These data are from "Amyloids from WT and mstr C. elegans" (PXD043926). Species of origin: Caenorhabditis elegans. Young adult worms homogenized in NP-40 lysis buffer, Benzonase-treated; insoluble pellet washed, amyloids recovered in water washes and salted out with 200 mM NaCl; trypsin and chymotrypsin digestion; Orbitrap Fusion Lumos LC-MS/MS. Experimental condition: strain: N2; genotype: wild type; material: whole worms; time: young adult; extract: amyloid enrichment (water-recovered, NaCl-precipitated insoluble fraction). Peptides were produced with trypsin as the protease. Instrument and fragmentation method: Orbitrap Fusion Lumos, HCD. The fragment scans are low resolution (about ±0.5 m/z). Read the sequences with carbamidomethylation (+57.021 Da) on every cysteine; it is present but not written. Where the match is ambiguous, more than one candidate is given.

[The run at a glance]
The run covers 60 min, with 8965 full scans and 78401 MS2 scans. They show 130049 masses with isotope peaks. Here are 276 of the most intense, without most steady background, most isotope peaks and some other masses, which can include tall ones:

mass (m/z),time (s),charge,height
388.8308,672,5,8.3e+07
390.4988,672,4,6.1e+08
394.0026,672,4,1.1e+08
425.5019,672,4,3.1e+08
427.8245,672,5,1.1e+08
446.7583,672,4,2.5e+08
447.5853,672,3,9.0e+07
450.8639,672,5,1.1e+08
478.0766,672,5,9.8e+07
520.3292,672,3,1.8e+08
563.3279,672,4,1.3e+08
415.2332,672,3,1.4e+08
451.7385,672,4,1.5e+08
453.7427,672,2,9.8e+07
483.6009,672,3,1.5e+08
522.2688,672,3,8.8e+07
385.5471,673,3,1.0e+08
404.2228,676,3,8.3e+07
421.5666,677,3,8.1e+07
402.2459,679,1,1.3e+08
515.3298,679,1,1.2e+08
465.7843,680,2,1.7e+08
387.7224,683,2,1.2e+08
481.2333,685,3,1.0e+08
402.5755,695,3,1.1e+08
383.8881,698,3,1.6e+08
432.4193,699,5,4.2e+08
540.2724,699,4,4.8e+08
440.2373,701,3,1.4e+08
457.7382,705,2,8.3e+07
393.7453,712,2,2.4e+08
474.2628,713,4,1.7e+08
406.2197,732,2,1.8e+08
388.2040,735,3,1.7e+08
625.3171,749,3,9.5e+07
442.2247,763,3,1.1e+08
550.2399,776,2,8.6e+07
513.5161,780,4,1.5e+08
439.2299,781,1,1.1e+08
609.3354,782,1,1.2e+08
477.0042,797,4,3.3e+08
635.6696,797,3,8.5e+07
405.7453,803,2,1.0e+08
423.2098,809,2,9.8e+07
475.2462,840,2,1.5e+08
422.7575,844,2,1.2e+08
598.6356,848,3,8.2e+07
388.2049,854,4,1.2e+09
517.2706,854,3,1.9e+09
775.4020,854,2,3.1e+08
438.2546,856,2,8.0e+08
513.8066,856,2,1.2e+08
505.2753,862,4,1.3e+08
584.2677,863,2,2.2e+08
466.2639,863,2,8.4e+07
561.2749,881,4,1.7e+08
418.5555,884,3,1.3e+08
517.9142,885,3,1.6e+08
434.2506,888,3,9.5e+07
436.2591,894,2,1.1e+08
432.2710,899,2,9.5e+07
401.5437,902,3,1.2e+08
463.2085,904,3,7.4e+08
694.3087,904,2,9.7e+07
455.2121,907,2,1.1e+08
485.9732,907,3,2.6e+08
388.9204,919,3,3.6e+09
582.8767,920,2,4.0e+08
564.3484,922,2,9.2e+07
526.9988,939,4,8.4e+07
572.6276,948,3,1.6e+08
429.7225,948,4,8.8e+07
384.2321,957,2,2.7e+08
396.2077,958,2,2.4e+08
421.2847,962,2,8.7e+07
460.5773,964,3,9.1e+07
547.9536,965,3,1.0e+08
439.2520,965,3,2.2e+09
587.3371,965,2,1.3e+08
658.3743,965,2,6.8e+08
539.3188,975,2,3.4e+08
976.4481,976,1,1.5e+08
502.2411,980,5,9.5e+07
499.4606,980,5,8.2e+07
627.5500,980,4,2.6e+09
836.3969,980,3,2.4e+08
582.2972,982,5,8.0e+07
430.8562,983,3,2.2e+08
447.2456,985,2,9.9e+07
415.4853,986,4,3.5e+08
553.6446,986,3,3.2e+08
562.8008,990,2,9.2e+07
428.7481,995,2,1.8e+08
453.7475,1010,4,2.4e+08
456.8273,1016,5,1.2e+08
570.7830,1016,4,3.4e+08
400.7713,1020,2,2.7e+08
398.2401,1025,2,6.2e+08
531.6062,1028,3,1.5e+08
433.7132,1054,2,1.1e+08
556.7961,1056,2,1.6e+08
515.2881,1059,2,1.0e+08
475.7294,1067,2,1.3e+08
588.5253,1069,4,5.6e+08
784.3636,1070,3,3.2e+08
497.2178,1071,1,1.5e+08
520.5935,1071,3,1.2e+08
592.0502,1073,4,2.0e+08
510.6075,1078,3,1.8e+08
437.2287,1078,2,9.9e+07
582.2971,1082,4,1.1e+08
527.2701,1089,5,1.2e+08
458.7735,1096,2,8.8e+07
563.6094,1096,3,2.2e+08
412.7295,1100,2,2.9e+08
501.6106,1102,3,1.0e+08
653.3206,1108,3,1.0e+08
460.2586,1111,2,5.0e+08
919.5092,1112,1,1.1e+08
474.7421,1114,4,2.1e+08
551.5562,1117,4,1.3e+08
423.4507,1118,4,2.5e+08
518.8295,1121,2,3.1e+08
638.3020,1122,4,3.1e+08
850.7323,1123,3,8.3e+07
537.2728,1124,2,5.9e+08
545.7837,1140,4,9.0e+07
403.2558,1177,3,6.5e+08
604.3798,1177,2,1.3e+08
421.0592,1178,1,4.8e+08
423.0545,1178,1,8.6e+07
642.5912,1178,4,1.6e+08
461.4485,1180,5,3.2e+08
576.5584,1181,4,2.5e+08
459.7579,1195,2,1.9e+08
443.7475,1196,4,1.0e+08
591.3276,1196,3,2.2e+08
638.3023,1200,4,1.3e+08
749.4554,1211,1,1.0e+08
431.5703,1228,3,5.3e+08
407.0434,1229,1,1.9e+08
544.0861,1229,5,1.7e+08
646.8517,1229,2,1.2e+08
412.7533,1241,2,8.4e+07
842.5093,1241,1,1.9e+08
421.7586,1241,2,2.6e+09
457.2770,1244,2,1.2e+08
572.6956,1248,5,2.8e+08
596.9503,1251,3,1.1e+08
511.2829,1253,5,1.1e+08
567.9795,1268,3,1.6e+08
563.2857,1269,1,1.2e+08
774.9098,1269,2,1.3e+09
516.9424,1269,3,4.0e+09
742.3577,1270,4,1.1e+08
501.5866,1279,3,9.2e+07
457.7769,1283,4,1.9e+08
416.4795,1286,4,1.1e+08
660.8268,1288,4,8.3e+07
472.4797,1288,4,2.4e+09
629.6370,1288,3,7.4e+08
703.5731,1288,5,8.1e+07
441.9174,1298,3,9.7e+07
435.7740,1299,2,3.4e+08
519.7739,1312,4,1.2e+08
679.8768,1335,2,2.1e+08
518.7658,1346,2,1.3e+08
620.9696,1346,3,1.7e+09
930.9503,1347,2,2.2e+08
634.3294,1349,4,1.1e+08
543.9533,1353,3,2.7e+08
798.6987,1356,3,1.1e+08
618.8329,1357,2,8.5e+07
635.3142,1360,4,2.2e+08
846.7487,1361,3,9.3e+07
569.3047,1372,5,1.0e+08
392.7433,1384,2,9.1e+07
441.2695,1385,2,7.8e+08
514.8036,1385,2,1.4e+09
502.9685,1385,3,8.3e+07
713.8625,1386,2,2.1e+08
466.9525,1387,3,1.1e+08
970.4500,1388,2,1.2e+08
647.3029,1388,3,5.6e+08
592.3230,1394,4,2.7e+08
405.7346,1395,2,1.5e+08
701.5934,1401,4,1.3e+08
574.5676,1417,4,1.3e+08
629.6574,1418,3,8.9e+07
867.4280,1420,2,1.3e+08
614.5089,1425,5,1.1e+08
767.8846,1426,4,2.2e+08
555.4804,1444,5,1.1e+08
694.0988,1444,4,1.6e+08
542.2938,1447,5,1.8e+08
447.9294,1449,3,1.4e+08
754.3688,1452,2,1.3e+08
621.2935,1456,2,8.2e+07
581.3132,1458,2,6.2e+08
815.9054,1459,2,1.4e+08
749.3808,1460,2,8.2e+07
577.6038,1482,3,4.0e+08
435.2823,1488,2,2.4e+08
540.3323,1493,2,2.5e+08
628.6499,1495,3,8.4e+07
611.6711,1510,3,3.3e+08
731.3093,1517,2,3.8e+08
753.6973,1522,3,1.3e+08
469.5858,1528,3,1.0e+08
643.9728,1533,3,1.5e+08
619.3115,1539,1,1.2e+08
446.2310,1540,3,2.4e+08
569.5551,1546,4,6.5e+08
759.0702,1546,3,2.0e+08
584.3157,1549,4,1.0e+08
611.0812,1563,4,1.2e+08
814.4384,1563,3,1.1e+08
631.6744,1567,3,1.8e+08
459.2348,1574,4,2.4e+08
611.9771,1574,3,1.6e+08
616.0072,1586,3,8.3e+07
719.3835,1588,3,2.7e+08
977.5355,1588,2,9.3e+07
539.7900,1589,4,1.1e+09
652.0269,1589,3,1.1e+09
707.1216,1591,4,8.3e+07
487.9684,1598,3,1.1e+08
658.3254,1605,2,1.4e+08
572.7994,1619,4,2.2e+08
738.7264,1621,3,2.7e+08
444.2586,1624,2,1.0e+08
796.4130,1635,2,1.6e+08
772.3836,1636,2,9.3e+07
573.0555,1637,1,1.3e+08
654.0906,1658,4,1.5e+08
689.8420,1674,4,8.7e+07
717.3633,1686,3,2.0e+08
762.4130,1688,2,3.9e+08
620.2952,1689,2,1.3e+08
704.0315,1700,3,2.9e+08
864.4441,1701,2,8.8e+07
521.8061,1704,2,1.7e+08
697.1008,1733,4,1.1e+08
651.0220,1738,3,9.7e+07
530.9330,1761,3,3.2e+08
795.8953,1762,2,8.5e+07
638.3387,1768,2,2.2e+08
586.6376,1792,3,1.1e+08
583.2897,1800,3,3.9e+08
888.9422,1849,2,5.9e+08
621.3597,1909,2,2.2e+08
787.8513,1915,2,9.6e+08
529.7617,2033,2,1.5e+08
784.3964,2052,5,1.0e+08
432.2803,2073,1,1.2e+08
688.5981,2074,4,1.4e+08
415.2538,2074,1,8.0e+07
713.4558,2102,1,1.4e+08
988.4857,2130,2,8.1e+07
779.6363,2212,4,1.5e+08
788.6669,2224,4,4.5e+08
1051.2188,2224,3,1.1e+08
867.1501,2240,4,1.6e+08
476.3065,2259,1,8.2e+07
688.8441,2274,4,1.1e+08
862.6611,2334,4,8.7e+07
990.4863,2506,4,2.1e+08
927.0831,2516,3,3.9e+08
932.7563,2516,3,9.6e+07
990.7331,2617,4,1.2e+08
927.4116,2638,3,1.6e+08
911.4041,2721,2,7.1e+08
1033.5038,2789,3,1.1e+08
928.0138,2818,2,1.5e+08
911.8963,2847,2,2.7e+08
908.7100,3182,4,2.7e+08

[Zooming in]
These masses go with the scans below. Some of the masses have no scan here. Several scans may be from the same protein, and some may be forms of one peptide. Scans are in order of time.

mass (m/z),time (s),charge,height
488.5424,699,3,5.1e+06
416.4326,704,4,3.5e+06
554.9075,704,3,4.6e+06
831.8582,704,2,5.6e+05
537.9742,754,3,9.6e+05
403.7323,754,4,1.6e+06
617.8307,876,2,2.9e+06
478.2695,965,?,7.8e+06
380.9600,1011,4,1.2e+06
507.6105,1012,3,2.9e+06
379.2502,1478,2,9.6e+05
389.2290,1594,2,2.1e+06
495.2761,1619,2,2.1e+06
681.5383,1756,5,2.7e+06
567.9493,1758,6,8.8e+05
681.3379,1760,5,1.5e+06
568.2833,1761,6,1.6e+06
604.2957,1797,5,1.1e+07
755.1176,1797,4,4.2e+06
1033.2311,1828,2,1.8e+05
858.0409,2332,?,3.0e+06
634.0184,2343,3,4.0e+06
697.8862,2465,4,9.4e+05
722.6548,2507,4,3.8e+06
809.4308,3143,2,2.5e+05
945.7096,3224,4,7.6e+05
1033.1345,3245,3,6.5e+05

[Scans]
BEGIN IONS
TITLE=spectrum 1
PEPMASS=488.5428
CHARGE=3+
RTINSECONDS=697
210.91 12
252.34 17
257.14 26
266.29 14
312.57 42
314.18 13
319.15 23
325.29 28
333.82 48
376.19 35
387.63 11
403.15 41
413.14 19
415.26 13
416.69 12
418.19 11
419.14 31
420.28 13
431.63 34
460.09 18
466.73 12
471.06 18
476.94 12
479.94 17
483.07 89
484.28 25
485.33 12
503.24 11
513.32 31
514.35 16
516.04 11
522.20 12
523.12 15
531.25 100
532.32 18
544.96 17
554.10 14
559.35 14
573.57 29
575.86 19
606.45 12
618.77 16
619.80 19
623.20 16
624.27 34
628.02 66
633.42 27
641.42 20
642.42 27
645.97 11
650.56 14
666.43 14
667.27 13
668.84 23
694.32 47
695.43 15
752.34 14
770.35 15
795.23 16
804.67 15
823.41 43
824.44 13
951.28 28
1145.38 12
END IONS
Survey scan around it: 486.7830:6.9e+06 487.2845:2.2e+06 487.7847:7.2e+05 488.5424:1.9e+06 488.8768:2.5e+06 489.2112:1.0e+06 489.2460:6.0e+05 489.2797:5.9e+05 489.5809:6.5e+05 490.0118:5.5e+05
Ion assignments: 319.15 y2 +HY; 376.19 y3 +G; 513.32 y4 +H; 770.35 y6 +EQ; 403.15 b3 +MRD; 266.29 b4(2+) +Q; 694.32 b5 +Y; 823.41 b6 +E; 544.96 b8(2+) +QH; 573.57 b9(2+) +G; 752.34 y6-H2O; 503.24 a4; 531.25 b4 or y8(2+); 695.43 b5 iso1; 824.44 b6 iso1
Leading candidate: MRDQYEQHGHY (0.99)
Protein: NADH dehydrogenase [ubiquinone] 1 beta subcomplex subunit 5, mitochondrial (ndub-5, H2KYV1)

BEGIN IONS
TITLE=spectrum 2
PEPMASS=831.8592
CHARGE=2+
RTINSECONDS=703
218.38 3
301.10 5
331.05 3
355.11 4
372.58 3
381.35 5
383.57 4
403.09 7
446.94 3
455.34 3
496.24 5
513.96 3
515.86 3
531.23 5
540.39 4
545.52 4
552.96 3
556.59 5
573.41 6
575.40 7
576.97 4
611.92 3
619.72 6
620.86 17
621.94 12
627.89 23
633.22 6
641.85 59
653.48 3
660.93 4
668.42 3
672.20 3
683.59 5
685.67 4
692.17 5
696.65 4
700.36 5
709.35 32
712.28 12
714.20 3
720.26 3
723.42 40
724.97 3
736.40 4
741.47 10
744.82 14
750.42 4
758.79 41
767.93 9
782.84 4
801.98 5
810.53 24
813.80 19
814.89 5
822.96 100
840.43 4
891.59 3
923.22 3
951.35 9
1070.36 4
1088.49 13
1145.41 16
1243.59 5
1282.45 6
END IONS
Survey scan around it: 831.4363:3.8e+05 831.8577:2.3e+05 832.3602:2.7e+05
Compared with scan 1, this peptide measures about 199.10 Da heavier. Shared peaks include that scan's b3. Moved by the same mass: scan 1's y3 to 575.40 (y5 here), y4 to 712.28 (y6 here).
Ion assignments: 575.40 y5; 712.28 y6 +H; 840.43 y7 +Q; 403.09 b3 +MRD; 531.23 b4 +Q; 951.35 b7 +YEQ; 1088.49 b8 +H; 1145.41 b9 +G; 1282.45 b10 +H; 641.85 b10(2+); 723.42 b11(2+) +Y; 758.79 b12(2+) +A; 1070.36 b8-H2O; 822.96 prec-H2O(2+)
Leading candidate: MRDQYEQHGHYAQ (0.99)
Protein: NADH dehydrogenase [ubiquinone] 1 beta subcomplex subunit 5, mitochondrial (ndub-5, H2KYV1)

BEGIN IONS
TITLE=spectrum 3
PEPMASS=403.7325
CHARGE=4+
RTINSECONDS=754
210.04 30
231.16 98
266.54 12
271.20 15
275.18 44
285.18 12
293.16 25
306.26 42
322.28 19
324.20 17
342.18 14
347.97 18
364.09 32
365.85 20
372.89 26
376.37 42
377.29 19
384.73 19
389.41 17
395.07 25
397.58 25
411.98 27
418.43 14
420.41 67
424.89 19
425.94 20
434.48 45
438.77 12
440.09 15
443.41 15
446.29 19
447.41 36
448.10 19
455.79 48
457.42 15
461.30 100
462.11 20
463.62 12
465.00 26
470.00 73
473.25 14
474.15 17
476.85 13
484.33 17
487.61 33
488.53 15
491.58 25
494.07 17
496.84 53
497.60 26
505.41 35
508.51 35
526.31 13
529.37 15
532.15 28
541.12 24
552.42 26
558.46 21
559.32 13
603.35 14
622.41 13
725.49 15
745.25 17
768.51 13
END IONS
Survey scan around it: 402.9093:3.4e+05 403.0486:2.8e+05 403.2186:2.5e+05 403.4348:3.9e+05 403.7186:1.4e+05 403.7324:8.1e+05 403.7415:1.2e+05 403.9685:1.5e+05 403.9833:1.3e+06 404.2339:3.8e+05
Ion assignments: 293.16 y2 +HH; 364.09 y3 +A; 461.30 y4 +P; 231.16 y4(2+); 532.15 y5 +A; 603.35 y6 +A; 745.25 y8 +AA; 271.20 b3 +KAA; 768.51 b8; 434.48 b9(2+) +V; 470.00 b10(2+) +A; 505.41 b11(2+) +A; 384.73 b8(2+) or b13(3+); 462.11 y4 iso1
Leading candidate: KAAKAIANVAAAAPAHH (0.99)
Protein: ATP synthase subunit e, mitochondrial (CELE_F44E5.1, Q9XU97)

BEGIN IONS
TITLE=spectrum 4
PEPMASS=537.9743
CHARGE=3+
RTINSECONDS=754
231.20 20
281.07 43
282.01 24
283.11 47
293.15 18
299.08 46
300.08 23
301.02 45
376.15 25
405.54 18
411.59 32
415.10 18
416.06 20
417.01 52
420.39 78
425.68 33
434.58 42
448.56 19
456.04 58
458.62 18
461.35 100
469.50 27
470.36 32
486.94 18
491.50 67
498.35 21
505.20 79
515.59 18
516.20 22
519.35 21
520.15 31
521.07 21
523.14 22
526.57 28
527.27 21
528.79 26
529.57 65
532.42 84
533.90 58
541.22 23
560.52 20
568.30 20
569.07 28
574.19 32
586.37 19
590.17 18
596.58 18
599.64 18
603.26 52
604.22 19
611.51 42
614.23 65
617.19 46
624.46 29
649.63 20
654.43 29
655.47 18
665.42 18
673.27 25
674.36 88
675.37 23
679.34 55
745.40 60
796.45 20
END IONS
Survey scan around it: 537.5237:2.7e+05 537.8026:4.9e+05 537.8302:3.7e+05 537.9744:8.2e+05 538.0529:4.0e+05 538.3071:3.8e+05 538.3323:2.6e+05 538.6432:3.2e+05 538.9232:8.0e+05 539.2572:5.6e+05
Same neutral mass as scan 3, at another charge and at about the same time. Shared peaks include that scan's b9(2+), y2, y4, y4(2+), y6 and y8.
Ion assignments: 293.15 y2 +HH; 461.35 y4 +PA; 231.20 y4(2+); 603.26 y6 +AA; 674.36 y7 +A; 745.40 y8 +A; 515.59 y11(2+) +ANV; 470.36 b5; 654.43 b7 +IA; 434.58 b9(2+) +NV; 604.22 y6 iso1; 675.37 y7 iso1
Leading candidate: KAAKAIANVAAAAPAHH (0.99)
Protein: ATP synthase subunit e, mitochondrial (CELE_F44E5.1, Q9XU97)

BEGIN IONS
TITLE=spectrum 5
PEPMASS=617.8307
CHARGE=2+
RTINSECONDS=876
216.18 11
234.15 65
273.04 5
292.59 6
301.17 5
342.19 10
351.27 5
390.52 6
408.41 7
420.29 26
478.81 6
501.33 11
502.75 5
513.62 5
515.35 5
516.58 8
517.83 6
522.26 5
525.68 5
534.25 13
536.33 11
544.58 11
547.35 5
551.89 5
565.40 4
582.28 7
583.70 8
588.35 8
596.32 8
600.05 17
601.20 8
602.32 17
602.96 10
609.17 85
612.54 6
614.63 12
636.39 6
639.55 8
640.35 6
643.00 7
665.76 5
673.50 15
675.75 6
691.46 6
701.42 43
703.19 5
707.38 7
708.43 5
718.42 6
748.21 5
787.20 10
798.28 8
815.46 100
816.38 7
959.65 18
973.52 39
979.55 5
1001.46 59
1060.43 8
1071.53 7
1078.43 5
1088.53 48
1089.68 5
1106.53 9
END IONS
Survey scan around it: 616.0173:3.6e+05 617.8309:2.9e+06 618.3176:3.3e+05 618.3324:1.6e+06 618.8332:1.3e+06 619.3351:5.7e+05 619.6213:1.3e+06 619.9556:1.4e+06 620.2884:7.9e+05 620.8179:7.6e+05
Ion assignments: 234.15 y2 +SK; 420.29 y3 +W; 534.25 y4 +N; 979.55 y9; 515.35 b5; 602.32 b6 +S; 701.42 b7 +V; 815.46 b8 +N; 1001.46 b9 +W; 501.33 b9(2+); 1088.53 b10 +S; 216.18 y2-H2O; 1071.53 b10-NH3; 973.52 a9; 609.17 prec-H2O(2+); 816.38 b8 iso1; 1089.68 b10 iso1
Leading candidate: RVATSSVNWSK (0.99)
Protein: ATP synthase subunit d, mitochondrial (atp-5, Q17763)

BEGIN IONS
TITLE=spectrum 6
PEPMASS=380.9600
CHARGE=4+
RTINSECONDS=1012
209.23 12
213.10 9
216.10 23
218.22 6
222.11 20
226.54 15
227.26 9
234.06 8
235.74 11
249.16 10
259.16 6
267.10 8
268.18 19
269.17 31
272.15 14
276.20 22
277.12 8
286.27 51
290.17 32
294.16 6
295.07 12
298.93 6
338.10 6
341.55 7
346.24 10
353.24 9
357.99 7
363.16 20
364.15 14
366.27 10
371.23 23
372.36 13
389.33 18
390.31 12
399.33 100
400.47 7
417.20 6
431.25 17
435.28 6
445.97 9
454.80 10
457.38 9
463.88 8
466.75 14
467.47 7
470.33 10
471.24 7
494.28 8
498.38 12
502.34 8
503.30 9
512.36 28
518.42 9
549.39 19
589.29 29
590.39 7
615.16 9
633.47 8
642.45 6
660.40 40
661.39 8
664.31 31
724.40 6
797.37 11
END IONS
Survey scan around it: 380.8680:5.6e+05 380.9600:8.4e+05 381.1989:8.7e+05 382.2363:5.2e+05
Ion assignments: 276.20 y2 +TR; 389.33 y3 +L; 518.42 y4 +E; 589.29 y5 +A; 660.40 y6 +A; 463.88 y8(2+) +EH; 512.36 y9(2+) +P; 286.27 b2 +ER; 498.38 b4 +LV; 724.40 b6 +PE; 431.25 b7(2+) +H; 466.75 b8(2+) +A; 502.34 b9(2+) +A; 642.45 y6-H2O; 268.18 b2-H2O; 269.17 b2-NH3; 470.33 a4; 371.23 a3 or y3-H2O; 399.33 b3 or y7(2+); 590.39 y5 iso1; 661.39 y6 iso1
Leading candidate: ERLVPEHAAELTR (0.99)
Protein: ATP synthase subunit d, mitochondrial (atp-5, Q17763)

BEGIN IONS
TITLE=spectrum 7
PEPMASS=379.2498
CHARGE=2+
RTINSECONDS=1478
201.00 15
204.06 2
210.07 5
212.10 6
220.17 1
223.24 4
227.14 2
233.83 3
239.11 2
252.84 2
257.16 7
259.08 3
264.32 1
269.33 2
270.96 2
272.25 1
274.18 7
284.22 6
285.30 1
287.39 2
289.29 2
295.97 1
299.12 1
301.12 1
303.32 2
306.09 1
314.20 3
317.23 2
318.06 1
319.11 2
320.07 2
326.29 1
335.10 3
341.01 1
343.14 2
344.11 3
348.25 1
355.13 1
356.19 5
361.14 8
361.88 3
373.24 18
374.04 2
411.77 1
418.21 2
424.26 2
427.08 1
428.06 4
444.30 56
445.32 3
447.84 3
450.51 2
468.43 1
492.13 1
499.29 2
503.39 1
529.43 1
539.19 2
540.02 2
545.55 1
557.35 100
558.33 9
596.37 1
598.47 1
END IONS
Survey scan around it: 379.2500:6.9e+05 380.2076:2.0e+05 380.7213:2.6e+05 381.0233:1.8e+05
Ion assignments: 274.18 y2 +VR; 373.24 y3 +V; 444.30 y4 +A; 557.35 y5 +L; 201.00 b2 +SL; 314.20 b3 +L; 257.16 y2-NH3; 356.19 y3-NH3; 445.32 y4 iso1; 558.33 y5 iso1
Leading candidate: SLLAVVR (0.75); another sequence or form (0.25)
Protein: FERM domain-containing protein (tln-1, G5EGK1), if the peptide is right

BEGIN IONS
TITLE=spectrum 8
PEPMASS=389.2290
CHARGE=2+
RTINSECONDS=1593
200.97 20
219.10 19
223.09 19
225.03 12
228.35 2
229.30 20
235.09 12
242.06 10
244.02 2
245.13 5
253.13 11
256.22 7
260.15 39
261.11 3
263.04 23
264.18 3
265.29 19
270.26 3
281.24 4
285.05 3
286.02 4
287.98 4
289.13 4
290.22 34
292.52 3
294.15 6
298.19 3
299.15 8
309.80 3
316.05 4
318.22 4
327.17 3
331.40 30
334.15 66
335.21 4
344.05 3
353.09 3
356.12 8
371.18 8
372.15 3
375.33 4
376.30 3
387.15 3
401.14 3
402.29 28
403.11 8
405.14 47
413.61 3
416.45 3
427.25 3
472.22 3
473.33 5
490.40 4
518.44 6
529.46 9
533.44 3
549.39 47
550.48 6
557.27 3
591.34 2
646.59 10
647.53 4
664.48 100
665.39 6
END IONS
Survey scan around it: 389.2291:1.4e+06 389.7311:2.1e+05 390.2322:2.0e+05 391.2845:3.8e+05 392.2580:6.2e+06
Ion assignments: 260.15 y2 +LK; 331.40 y3 +A; 402.29 y4 +A; 549.39 y5 +F; 664.48 y6 +D; 229.30 b2 +ID; 518.44 b5 +FAA; 403.11 y4 iso1; 550.48 y5 iso1; 665.39 y6 iso1
Leading candidate: IDFAALK (0.95)
Protein: ATP synthase subunit d, mitochondrial (atp-5, Q17763)

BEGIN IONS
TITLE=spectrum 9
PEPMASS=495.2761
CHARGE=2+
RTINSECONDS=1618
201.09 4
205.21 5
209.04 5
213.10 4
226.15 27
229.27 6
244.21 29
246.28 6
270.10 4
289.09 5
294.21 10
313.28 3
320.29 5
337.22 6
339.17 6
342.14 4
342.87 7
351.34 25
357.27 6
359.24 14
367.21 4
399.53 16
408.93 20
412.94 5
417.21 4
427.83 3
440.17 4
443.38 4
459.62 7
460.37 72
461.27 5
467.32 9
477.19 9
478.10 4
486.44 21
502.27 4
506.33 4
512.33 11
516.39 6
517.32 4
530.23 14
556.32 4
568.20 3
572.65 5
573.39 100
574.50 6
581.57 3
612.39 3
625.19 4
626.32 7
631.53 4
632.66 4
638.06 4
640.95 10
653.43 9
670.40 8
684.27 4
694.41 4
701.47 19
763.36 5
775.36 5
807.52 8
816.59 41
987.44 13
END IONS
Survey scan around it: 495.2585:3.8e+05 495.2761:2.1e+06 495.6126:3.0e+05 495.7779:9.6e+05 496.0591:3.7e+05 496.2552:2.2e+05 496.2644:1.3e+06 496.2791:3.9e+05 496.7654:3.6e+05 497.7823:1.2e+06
Ion assignments: 246.28 y2 +AR; 359.24 y3 +L; 460.37 y4 +T; 573.39 y5 +L; 701.47 y6 +K; 351.34 y6(2+); 816.59 y7 +D; 408.93 y7(2+); 289.09 b2 +[Acetyl]-MD; 417.21 b3 +K; 530.23 b4 +L; 556.32 y5-NH3; 512.33 b4-H2O; 502.27 a4; 486.44 prec-H2O(2+); 461.27 y4 iso1; 574.50 y5 iso1
Leading candidate: [Acetyl]-MDKLTLAR (0.99)
Protein: Small ribosomal subunit protein eS28 (rps-28, Q95Y04)

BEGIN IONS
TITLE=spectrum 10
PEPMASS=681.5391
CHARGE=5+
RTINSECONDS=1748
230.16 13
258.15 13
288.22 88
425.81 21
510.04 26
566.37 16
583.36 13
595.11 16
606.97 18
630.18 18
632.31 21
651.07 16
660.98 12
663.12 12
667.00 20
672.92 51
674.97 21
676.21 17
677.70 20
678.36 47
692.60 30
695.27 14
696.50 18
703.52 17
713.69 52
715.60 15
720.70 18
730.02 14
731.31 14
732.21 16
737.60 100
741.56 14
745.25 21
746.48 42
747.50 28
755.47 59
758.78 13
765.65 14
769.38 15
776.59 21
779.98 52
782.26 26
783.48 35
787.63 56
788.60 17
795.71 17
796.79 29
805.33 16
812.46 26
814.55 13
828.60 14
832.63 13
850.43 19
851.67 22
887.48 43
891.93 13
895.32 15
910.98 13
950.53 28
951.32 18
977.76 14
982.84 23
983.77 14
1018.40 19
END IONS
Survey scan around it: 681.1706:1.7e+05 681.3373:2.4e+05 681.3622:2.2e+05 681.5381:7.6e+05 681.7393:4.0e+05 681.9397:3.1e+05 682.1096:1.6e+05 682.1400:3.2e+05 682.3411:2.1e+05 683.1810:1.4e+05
Ion assignments: 288.22 y2 +LR; 566.37 y4 +YD; 850.43 y6 +HF; 425.81 y6(2+); 1018.40 y8 +PA; 258.15 b2 +WA; 782.26 b13(2+); 692.60 b17(3+); 230.16 a2
Leading candidate: WAKAPPVEHFDRQHFVEYFPAHFYDLR picked at isotope +1 (0.99)
Protein: ATP synthase subunit d, mitochondrial (atp-5, Q17763)

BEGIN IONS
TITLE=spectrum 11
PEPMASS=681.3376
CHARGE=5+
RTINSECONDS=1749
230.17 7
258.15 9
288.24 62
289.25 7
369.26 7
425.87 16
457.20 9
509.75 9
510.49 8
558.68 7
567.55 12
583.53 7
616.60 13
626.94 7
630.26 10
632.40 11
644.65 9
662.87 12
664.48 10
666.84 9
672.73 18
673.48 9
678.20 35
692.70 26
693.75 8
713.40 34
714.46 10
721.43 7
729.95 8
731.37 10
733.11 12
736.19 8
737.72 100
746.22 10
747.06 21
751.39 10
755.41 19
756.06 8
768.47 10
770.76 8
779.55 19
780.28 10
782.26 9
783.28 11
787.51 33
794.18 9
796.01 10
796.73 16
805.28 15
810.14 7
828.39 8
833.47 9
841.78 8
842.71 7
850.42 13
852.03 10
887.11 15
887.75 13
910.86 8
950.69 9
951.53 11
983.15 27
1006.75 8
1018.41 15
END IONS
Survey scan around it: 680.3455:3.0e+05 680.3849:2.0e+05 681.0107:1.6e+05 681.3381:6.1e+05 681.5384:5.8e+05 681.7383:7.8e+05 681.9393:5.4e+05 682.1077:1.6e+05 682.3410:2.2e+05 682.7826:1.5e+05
Ion assignments: 288.24 y2 +LR; 713.40 y5 +FYD; 850.42 y6 +H; 425.87 y6(2+); 1018.41 y8 +PA; 583.53 y9(2+) +F; 796.73 y18(3+); 950.69 y22(3+); 983.15 y23(3+) +P; 1006.75 y24(3+) +A; 258.15 b2 +WA; 457.20 b4 +KA; 782.26 b13(2+); 567.55 b14(3+) +H; 616.60 b15(3+) +F; 833.47 y6-NH3; 369.26 b3-NH3; 230.17 a2; 714.46 y5 iso1
Leading candidate: WAKAPPVEHFDRQHFVEYFPAHFYDLR (0.99)
Protein: ATP synthase subunit d, mitochondrial (atp-5, Q17763)

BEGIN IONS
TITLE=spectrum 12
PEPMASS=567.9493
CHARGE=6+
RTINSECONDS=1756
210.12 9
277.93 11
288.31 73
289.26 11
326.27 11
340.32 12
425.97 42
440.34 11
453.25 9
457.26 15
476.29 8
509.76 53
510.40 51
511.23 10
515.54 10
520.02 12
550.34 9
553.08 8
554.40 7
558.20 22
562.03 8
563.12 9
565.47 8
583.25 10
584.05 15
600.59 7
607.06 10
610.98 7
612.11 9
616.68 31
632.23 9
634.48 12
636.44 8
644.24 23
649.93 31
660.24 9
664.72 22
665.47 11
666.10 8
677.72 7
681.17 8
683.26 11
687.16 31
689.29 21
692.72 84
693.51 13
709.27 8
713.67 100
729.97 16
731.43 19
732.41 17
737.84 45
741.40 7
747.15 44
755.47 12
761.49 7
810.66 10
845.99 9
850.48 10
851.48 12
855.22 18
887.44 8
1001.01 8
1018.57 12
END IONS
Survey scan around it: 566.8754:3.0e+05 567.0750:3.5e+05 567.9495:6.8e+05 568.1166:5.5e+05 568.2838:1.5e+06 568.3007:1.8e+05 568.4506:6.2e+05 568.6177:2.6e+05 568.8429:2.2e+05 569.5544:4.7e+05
Same neutral mass as scan 11, at another charge and at about the same time. Shared peaks include that scan's b4, b15(3+), y2, y5, y6, y6(2+) and y8.
Ion assignments: 288.31 y2 +LR; 713.67 y5 +FYD; 850.48 y6 +H; 425.97 y6(2+); 1018.57 y8 +PA; 509.76 y8(2+); 457.26 b4; 554.40 b5 +P; 277.93 b5(2+); 326.27 b6(2+) +P; 616.68 b15(3+); 692.72 b17(3+) +VE; 747.15 b18(3+) +Y; 634.48 b6-NH3; 440.34 b4-NH3 or b8(2+)
Leading candidate: WAKAPPVEHFDRQHFVEYFPAHFYDLR (0.99)
Protein: ATP synthase subunit d, mitochondrial (atp-5, Q17763)

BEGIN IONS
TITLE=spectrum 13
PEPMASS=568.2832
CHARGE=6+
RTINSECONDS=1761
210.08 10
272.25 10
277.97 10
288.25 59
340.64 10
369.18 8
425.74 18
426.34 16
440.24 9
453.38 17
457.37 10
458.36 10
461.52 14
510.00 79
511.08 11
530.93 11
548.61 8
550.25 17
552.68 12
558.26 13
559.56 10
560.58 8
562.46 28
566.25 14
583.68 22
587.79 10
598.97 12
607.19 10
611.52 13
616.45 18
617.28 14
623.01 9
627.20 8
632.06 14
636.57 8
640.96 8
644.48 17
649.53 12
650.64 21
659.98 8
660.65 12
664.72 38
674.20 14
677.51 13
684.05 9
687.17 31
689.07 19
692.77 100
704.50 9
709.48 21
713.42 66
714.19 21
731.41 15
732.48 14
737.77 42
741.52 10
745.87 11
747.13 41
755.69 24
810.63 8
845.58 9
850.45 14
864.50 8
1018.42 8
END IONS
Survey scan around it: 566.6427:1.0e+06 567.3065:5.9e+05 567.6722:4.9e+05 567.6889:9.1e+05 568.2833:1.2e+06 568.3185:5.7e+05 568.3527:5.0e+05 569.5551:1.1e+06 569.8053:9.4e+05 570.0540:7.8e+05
Ion assignments: 288.25 y2 +LR; 566.25 y4 +YD; 713.42 y5 +F; 850.45 y6 +H; 1018.42 y8 +PA; 510.00 y8(2+); 664.72 y10(2+) +YF; 457.37 b4; 277.97 b5(2+) +P; 692.77 b17(3+); 747.13 b18(3+) +Y; 369.18 b3-NH3; 440.24 b4-NH3 or b8(2+)
Leading candidate: WAKAPPVEHFDRQHFVEYFPAHFYDLR picked at isotope +2 (0.98)
Protein: ATP synthase subunit d, mitochondrial (atp-5, Q17763)

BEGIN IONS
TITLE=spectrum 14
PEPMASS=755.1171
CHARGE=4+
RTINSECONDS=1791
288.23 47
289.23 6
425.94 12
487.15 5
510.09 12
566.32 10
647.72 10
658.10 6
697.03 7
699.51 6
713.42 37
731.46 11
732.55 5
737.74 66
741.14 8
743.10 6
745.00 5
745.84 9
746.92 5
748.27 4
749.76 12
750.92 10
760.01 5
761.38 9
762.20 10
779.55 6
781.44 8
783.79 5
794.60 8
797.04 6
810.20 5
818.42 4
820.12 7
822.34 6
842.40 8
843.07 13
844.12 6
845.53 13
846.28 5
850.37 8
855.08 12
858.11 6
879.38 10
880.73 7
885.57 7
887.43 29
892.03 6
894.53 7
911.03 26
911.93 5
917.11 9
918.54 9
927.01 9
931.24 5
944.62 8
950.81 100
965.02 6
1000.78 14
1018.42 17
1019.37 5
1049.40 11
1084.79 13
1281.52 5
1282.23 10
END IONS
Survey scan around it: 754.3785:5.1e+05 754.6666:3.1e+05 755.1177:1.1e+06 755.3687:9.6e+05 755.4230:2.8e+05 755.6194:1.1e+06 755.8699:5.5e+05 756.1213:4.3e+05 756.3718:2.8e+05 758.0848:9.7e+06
Against scan 11, this peptide measures about 385.21 Da lighter. Shared peaks include scan 11's y2, y5, y6, y6(2+), y8 and y22(3+).
Ion assignments: 288.23 y2 +LR; 566.32 y4 +YD; 713.42 y5 +F; 850.37 y6 +H; 425.94 y6(2+); 1018.42 y8 +PA; 842.40 y19(3+); 950.81 y22(3+) +PVE; 731.46 b12(2+); 845.53 b14(2+) +VE; 927.01 b15(2+) +Y; 1000.78 b16(2+) +F; 1084.79 b18(2+) +PA; 911.03 b22(3+); 761.38 b7-NH3; 1049.40 b9 or b17(2+); 1019.37 y8 iso1
Leading candidate: APPVEHFDRQHFVEYFPAHFYDLR (0.99)
Protein: ATP synthase subunit d, mitochondrial (atp-5, Q17763)

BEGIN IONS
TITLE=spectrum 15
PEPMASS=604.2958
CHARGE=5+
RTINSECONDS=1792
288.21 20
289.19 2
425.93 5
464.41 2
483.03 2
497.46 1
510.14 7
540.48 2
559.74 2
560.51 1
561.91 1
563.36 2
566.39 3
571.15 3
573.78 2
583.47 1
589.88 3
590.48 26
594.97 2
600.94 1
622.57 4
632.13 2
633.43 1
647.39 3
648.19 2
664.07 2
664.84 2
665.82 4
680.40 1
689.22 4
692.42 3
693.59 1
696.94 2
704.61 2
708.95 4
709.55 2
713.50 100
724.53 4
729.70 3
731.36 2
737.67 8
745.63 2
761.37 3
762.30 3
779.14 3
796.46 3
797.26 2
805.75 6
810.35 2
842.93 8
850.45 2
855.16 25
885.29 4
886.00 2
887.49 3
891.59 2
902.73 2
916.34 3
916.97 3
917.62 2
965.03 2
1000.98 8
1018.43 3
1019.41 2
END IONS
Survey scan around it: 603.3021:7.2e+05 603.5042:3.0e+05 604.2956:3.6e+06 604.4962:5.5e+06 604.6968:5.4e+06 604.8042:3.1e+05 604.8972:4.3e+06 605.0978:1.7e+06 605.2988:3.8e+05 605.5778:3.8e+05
The same neutral mass as scan 14, in a different charge state and at about the same time. Shared peaks include scan 14's b12(2+), y2, y4, y5 and y8.
Ion assignments: 288.21 y2 +LR; 566.39 y4 +YD; 713.50 y5 +F; 1018.43 y8 +PAH; 779.14 y12(2+); 731.36 b12(2+); 1019.41 y8 iso1
Leading candidate: APPVEHFDRQHFVEYFPAHFYDLR (0.99)
Protein: ATP synthase subunit d, mitochondrial (atp-5, Q17763)

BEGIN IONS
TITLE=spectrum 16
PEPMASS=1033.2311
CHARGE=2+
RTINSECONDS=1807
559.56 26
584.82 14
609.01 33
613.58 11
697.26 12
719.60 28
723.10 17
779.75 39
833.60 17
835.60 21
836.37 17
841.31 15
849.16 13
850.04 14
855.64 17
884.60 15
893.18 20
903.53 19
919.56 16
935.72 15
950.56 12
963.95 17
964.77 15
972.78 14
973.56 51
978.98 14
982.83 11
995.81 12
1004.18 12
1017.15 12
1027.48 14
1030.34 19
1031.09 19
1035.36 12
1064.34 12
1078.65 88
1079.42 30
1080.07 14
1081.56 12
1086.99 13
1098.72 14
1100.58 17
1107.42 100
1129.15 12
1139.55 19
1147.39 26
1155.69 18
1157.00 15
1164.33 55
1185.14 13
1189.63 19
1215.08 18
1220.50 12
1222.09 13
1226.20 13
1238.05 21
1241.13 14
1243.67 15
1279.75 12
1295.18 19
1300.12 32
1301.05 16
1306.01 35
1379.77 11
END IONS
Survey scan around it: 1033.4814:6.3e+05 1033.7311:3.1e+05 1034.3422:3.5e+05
Ion assignments: -
Leading candidate: unidentified

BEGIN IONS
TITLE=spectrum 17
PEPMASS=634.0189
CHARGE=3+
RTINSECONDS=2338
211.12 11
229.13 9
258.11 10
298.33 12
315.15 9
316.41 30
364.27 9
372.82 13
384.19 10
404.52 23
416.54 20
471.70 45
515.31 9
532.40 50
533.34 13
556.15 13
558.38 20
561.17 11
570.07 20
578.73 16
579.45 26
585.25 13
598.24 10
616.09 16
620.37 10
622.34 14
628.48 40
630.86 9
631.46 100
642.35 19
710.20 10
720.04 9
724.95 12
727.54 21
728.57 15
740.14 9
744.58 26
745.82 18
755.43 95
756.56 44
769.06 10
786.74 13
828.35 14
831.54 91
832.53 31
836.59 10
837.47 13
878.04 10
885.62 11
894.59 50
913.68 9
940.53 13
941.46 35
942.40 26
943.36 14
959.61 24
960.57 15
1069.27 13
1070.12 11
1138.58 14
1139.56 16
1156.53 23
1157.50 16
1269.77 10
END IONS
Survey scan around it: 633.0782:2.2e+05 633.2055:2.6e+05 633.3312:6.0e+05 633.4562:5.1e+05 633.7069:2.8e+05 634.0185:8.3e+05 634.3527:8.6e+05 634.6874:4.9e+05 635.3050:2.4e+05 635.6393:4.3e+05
Ion assignments: 532.40 y4; 631.46 y5 +V; 316.41 y5(2+); 744.58 y6 +I; 372.82 y6(2+); 831.54 y7 +S; 416.54 y7(2+); 959.61 y8 +Q; 836.59 y14(2+); 229.13 b2 +[Acetyl]-AD; 585.25 b5 +TVR; 642.35 b6 +G; 755.43 b7 +I; 941.46 b8 +W; 471.70 b8(2+); 1156.53 b10 +QS; 578.73 b10(2+); 1269.77 b11 +I; 515.31 y4-NH3; 211.12 b2-H2O; 1138.58 b10-H2O; 740.14 b13-H2O(2+); 533.34 y4 iso1; 756.56 b7 iso1; 832.53 y7 iso1; 942.40 b8 iso1; 960.57 y8 iso1; 1157.50 b10 iso1
Leading candidate: [Acetyl]-ADTVRGIWQSIVQTKR (0.99)
Protein: ATP synthase subunit e, mitochondrial (CELE_F44E5.1, Q9XU97)

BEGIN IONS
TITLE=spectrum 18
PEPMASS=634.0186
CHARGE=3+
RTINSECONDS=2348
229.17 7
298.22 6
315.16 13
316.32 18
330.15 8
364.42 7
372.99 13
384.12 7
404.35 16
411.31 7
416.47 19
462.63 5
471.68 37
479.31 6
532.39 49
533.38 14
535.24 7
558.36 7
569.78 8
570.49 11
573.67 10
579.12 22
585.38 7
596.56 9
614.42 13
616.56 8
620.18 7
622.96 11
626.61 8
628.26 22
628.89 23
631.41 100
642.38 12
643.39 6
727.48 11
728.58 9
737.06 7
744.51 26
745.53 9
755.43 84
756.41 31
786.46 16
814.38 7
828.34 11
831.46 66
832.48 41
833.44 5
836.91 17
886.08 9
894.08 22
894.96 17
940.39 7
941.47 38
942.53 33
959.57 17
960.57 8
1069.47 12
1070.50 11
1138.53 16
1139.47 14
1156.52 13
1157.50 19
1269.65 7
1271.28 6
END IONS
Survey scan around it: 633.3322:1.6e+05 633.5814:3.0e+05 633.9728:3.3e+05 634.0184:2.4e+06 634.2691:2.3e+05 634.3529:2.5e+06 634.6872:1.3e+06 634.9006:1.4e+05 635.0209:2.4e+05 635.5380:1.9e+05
The same precursor as scan 17 and at about the same time. Recurring here: that scan's y5, y5(2+), y6, y6(2+), y7, y7(2+), y8 and y14(2+).
Ion assignments: 404.35 y3 +TKR; 532.39 y4 +Q; 631.41 y5 +V; 316.32 y5(2+); 744.51 y6 +I; 372.99 y6(2+); 831.46 y7 +S; 416.47 y7(2+); 959.57 y8 +Q; 573.67 y9(2+) +W; 786.46 y13(2+); 836.91 y14(2+) +T; 894.08 y15(2+) +D; 596.56 y15(3+); 229.17 b2 +[Acetyl]-AD; 330.15 b3 +T; 585.38 b5 +VR; 642.38 b6 +G; 755.43 b7 +I; 941.47 b8 +W; 471.68 b8(2+); 1069.47 b9 +Q; 535.24 b9(2+); 1156.52 b10 +S; 579.12 b10(2+); 1269.65 b11 +I; 614.42 y5-NH3; 411.31 b4-H2O; 569.78 b10-H2O(2+); 628.26 prec-H2O(3+); 533.38 y4 iso1; 643.39 b6 iso1; 745.53 y6 iso1; 756.41 b7 iso1; 832.48 y7 iso1; 960.57 y8 iso1
Leading candidate: [Acetyl]-ADTVRGIWQSIVQTKR (0.99)
Protein: ATP synthase subunit e, mitochondrial (CELE_F44E5.1, Q9XU97)

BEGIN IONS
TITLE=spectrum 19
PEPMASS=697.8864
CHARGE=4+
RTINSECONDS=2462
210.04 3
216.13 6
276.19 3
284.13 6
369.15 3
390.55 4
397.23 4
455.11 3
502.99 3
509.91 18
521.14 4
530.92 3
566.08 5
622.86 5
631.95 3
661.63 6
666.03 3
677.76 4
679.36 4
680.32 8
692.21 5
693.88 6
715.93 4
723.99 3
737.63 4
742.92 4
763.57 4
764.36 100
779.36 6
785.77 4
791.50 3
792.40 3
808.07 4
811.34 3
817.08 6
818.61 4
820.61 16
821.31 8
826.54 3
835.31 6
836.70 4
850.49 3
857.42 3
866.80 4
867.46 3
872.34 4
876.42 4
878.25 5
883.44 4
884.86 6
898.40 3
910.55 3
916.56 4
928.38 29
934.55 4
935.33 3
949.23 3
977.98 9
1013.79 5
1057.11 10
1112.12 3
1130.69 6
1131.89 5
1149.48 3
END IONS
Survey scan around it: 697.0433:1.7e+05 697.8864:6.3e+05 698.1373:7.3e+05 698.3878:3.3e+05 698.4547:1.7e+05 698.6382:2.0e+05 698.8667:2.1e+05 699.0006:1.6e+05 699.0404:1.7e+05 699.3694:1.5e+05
Ion assignments: 1130.69 y10; 509.91 y14(3+); 820.61 y15(2+) +L; 928.38 y17(2+) +SQ; 977.98 y18(2+) +V; 835.31 b9; 934.55 b10 +V; 1149.48 b12 +SQ; 216.13 a3; 764.36 b8 or y14(2+); 1131.89 y10 iso1
Leading candidate: GVSGTFQSAVSQLPADLPKIDFAALKK (0.90)
Protein: ATP synthase subunit d, mitochondrial (atp-5, Q17763)

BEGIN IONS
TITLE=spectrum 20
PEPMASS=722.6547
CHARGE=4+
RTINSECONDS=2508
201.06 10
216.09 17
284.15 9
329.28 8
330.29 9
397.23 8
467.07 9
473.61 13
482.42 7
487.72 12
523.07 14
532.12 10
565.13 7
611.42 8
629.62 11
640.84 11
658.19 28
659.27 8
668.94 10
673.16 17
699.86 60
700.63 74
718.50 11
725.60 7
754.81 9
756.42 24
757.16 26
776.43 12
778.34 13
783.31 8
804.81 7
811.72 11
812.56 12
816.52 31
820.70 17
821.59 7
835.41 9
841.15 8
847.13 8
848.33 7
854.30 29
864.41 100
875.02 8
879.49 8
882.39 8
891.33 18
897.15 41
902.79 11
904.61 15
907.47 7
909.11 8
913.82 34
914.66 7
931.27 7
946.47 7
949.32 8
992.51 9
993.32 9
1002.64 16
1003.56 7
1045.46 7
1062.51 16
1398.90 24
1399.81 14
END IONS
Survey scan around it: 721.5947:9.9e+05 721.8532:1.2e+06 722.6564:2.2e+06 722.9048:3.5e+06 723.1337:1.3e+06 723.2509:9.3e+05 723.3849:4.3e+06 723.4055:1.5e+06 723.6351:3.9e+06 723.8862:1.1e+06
Ion assignments: 1002.64 y9; 1398.90 y13; 699.86 y13(2+); 756.42 y14(2+) +L; 864.41 y16(2+) +SQ; 913.82 y17(2+) +V; 949.32 y18(2+) +A; 776.43 b8; 904.61 b9 +Q; 1062.51 b11 +SA; 532.12 b11(2+); 811.72 y15-H2O(2+); 611.42 b7-H2O; 1045.46 b11-NH3; 820.70 y15(2+) or b17-H2O(2+); 992.51 y19(2+) or b20(2+); 718.50 prec-H2O(4+); 1003.56 y9 iso1; 1399.81 y13 iso1
Leading candidate: VKGVSGTFQSAVSQLPADLPKIDFAALK (0.90)
Protein: ATP synthase subunit d, mitochondrial (atp-5, Q17763)

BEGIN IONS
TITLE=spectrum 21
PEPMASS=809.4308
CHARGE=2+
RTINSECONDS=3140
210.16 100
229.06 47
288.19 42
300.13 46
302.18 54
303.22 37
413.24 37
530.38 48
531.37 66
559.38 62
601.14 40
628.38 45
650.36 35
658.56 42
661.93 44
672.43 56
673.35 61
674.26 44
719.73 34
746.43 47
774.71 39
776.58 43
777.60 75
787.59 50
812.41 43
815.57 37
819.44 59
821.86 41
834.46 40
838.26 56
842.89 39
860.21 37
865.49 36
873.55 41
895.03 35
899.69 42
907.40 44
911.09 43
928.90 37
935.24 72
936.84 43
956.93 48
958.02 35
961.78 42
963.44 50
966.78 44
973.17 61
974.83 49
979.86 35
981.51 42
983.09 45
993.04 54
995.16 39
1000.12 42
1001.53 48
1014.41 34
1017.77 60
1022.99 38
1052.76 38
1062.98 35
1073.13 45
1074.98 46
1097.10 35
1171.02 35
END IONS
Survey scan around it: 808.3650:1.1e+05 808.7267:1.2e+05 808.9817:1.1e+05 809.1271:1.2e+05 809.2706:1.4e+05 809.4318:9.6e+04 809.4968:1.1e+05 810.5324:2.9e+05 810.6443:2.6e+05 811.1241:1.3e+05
Ion assignments: -
Leading candidate: none found

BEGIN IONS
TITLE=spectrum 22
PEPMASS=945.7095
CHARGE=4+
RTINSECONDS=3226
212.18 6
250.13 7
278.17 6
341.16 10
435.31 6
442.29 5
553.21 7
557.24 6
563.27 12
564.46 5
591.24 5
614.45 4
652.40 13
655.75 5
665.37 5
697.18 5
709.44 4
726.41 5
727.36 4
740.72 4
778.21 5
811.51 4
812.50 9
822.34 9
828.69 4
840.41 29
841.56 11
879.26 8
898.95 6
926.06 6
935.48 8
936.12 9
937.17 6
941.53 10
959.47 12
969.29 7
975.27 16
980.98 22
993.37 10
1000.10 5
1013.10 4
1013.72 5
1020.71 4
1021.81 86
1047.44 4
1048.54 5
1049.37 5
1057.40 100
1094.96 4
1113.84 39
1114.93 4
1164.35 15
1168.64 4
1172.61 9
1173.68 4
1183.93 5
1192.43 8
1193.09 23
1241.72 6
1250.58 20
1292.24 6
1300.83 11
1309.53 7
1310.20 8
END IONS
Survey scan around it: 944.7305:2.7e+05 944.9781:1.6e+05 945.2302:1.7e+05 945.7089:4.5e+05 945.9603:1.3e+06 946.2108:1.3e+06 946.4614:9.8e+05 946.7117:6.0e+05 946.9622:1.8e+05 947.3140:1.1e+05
Ion assignments: 435.31 y3 +LFR; 665.37 y5 +TE; 812.50 y6 +F; 959.47 y7 +F; 1172.61 y9 +NV; 1309.53 y10 +H; 993.37 y16(2+); 1021.81 y17(2+) +G; 1057.40 y18(2+) +A; 1113.84 y19(2+) +L; 1164.35 y20(2+) +T; 1193.09 y21(2+) +G; 1250.58 y22(2+) +D; 1300.83 y23(2+) +T; 980.98 y26(3+) +PNE; 278.17 b2 +NY; 553.21 b4 +KF; 652.40 b5 +V; 709.44 b6 +G; 840.41 b7 +M; 250.13 a2; 822.34 b7-H2O or y13(2+); 841.56 b7 iso1; 1173.68 y9 iso1
Leading candidate: NYKFVGMPNETDGTLAGDLNYGLHNVFFTELFR (0.99)
Protein: Probable NADH dehydrogenase [ubiquinone] iron-sulfur protein 8, mitochondrial (ndus-8, Q22619)

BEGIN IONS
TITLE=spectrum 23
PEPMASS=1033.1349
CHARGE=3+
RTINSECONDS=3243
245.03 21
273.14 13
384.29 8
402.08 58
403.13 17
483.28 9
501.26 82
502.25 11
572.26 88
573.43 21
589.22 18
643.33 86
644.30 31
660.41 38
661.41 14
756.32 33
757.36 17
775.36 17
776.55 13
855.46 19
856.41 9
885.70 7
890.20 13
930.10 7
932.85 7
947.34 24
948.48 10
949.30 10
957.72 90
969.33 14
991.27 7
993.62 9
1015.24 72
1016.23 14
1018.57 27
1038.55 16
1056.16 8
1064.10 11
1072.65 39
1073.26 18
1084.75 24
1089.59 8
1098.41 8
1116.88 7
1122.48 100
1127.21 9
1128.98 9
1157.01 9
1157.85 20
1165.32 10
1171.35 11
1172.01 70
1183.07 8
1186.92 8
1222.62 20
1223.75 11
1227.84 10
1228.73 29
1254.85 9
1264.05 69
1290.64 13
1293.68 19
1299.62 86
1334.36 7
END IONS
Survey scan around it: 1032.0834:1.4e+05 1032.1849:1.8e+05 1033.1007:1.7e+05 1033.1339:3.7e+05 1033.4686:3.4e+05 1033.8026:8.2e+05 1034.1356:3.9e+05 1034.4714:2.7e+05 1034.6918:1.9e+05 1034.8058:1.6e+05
Ion assignments: -
Leading candidate: unknown

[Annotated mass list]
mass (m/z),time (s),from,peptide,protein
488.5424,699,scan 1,MRDQYEQHGHY,ndub-5
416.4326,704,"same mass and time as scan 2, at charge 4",MRDQYEQHGHYAQ,ndub-5
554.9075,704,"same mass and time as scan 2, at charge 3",MRDQYEQHGHYAQ,ndub-5
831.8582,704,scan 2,MRDQYEQHGHYAQ,ndub-5
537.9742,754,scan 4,KAAKAIANVAAAAPAHH,"ATP synthase subunit e, mitochondrial (Q9XU97)"
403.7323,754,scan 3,KAAKAIANVAAAAPAHH,"ATP synthase subunit e, mitochondrial (Q9XU97)"
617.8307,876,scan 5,RVATSSVNWSK,atp-5
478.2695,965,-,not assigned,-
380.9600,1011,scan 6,ERLVPEHAAELTR,atp-5
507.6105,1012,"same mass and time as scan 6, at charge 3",ERLVPEHAAELTR,atp-5
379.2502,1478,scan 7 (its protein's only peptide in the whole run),SLLAVVR (uncertain),"tln-1, if the peptide is right (rests on one peptide)"
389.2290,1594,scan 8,IDFAALK,atp-5
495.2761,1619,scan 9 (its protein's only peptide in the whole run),[Acetyl]-MDKLTLAR,rps-28 (rests on one peptide)
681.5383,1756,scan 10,WAKAPPVEHFDRQHFVEYFPAHFYDLR picked at isotope +1,atp-5
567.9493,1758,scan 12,WAKAPPVEHFDRQHFVEYFPAHFYDLR,atp-5
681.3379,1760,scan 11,WAKAPPVEHFDRQHFVEYFPAHFYDLR,atp-5
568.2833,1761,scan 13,WAKAPPVEHFDRQHFVEYFPAHFYDLR picked at isotope +2,atp-5
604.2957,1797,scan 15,APPVEHFDRQHFVEYFPAHFYDLR,atp-5
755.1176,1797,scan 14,APPVEHFDRQHFVEYFPAHFYDLR,atp-5
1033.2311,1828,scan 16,not assigned,-
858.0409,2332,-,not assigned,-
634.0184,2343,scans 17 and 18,[Acetyl]-ADTVRGIWQSIVQTKR,"ATP synthase subunit e, mitochondrial (Q9XU97)"
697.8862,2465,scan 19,GVSGTFQSAVSQLPADLPKIDFAALKK,atp-5
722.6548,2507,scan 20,VKGVSGTFQSAVSQLPADLPKIDFAALK,atp-5
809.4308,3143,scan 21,not assigned,-
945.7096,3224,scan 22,NYKFVGMPNETDGTLAGDLNYGLHNVFFTELFR,ndus-8
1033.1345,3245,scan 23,not assigned,-

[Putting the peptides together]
- Scans 1 and 2: 2 peptides of NADH dehydrogenase [ubiquinone] 1 beta subcomplex subunit 5, mitochondrial (ndub-5, H2KYV1). These scans cover residues 174-186 of its 186 residues.
- Scans 3, 4, 17 and 18: 2 peptides of ATP synthase subunit e, mitochondrial (CELE_F44E5.1, Q9XU97). These scans cover residues 2-17 and 62-78 of its 78 residues.
- Scans 5, 6, 8, 10, 11, 12, 13, 14, 15, 19 and 20: 7 peptides of ATP synthase subunit d, mitochondrial (atp-5, Q17763). These scans cover residues 7-17, 20-61 and 127-153 of its 191 residues.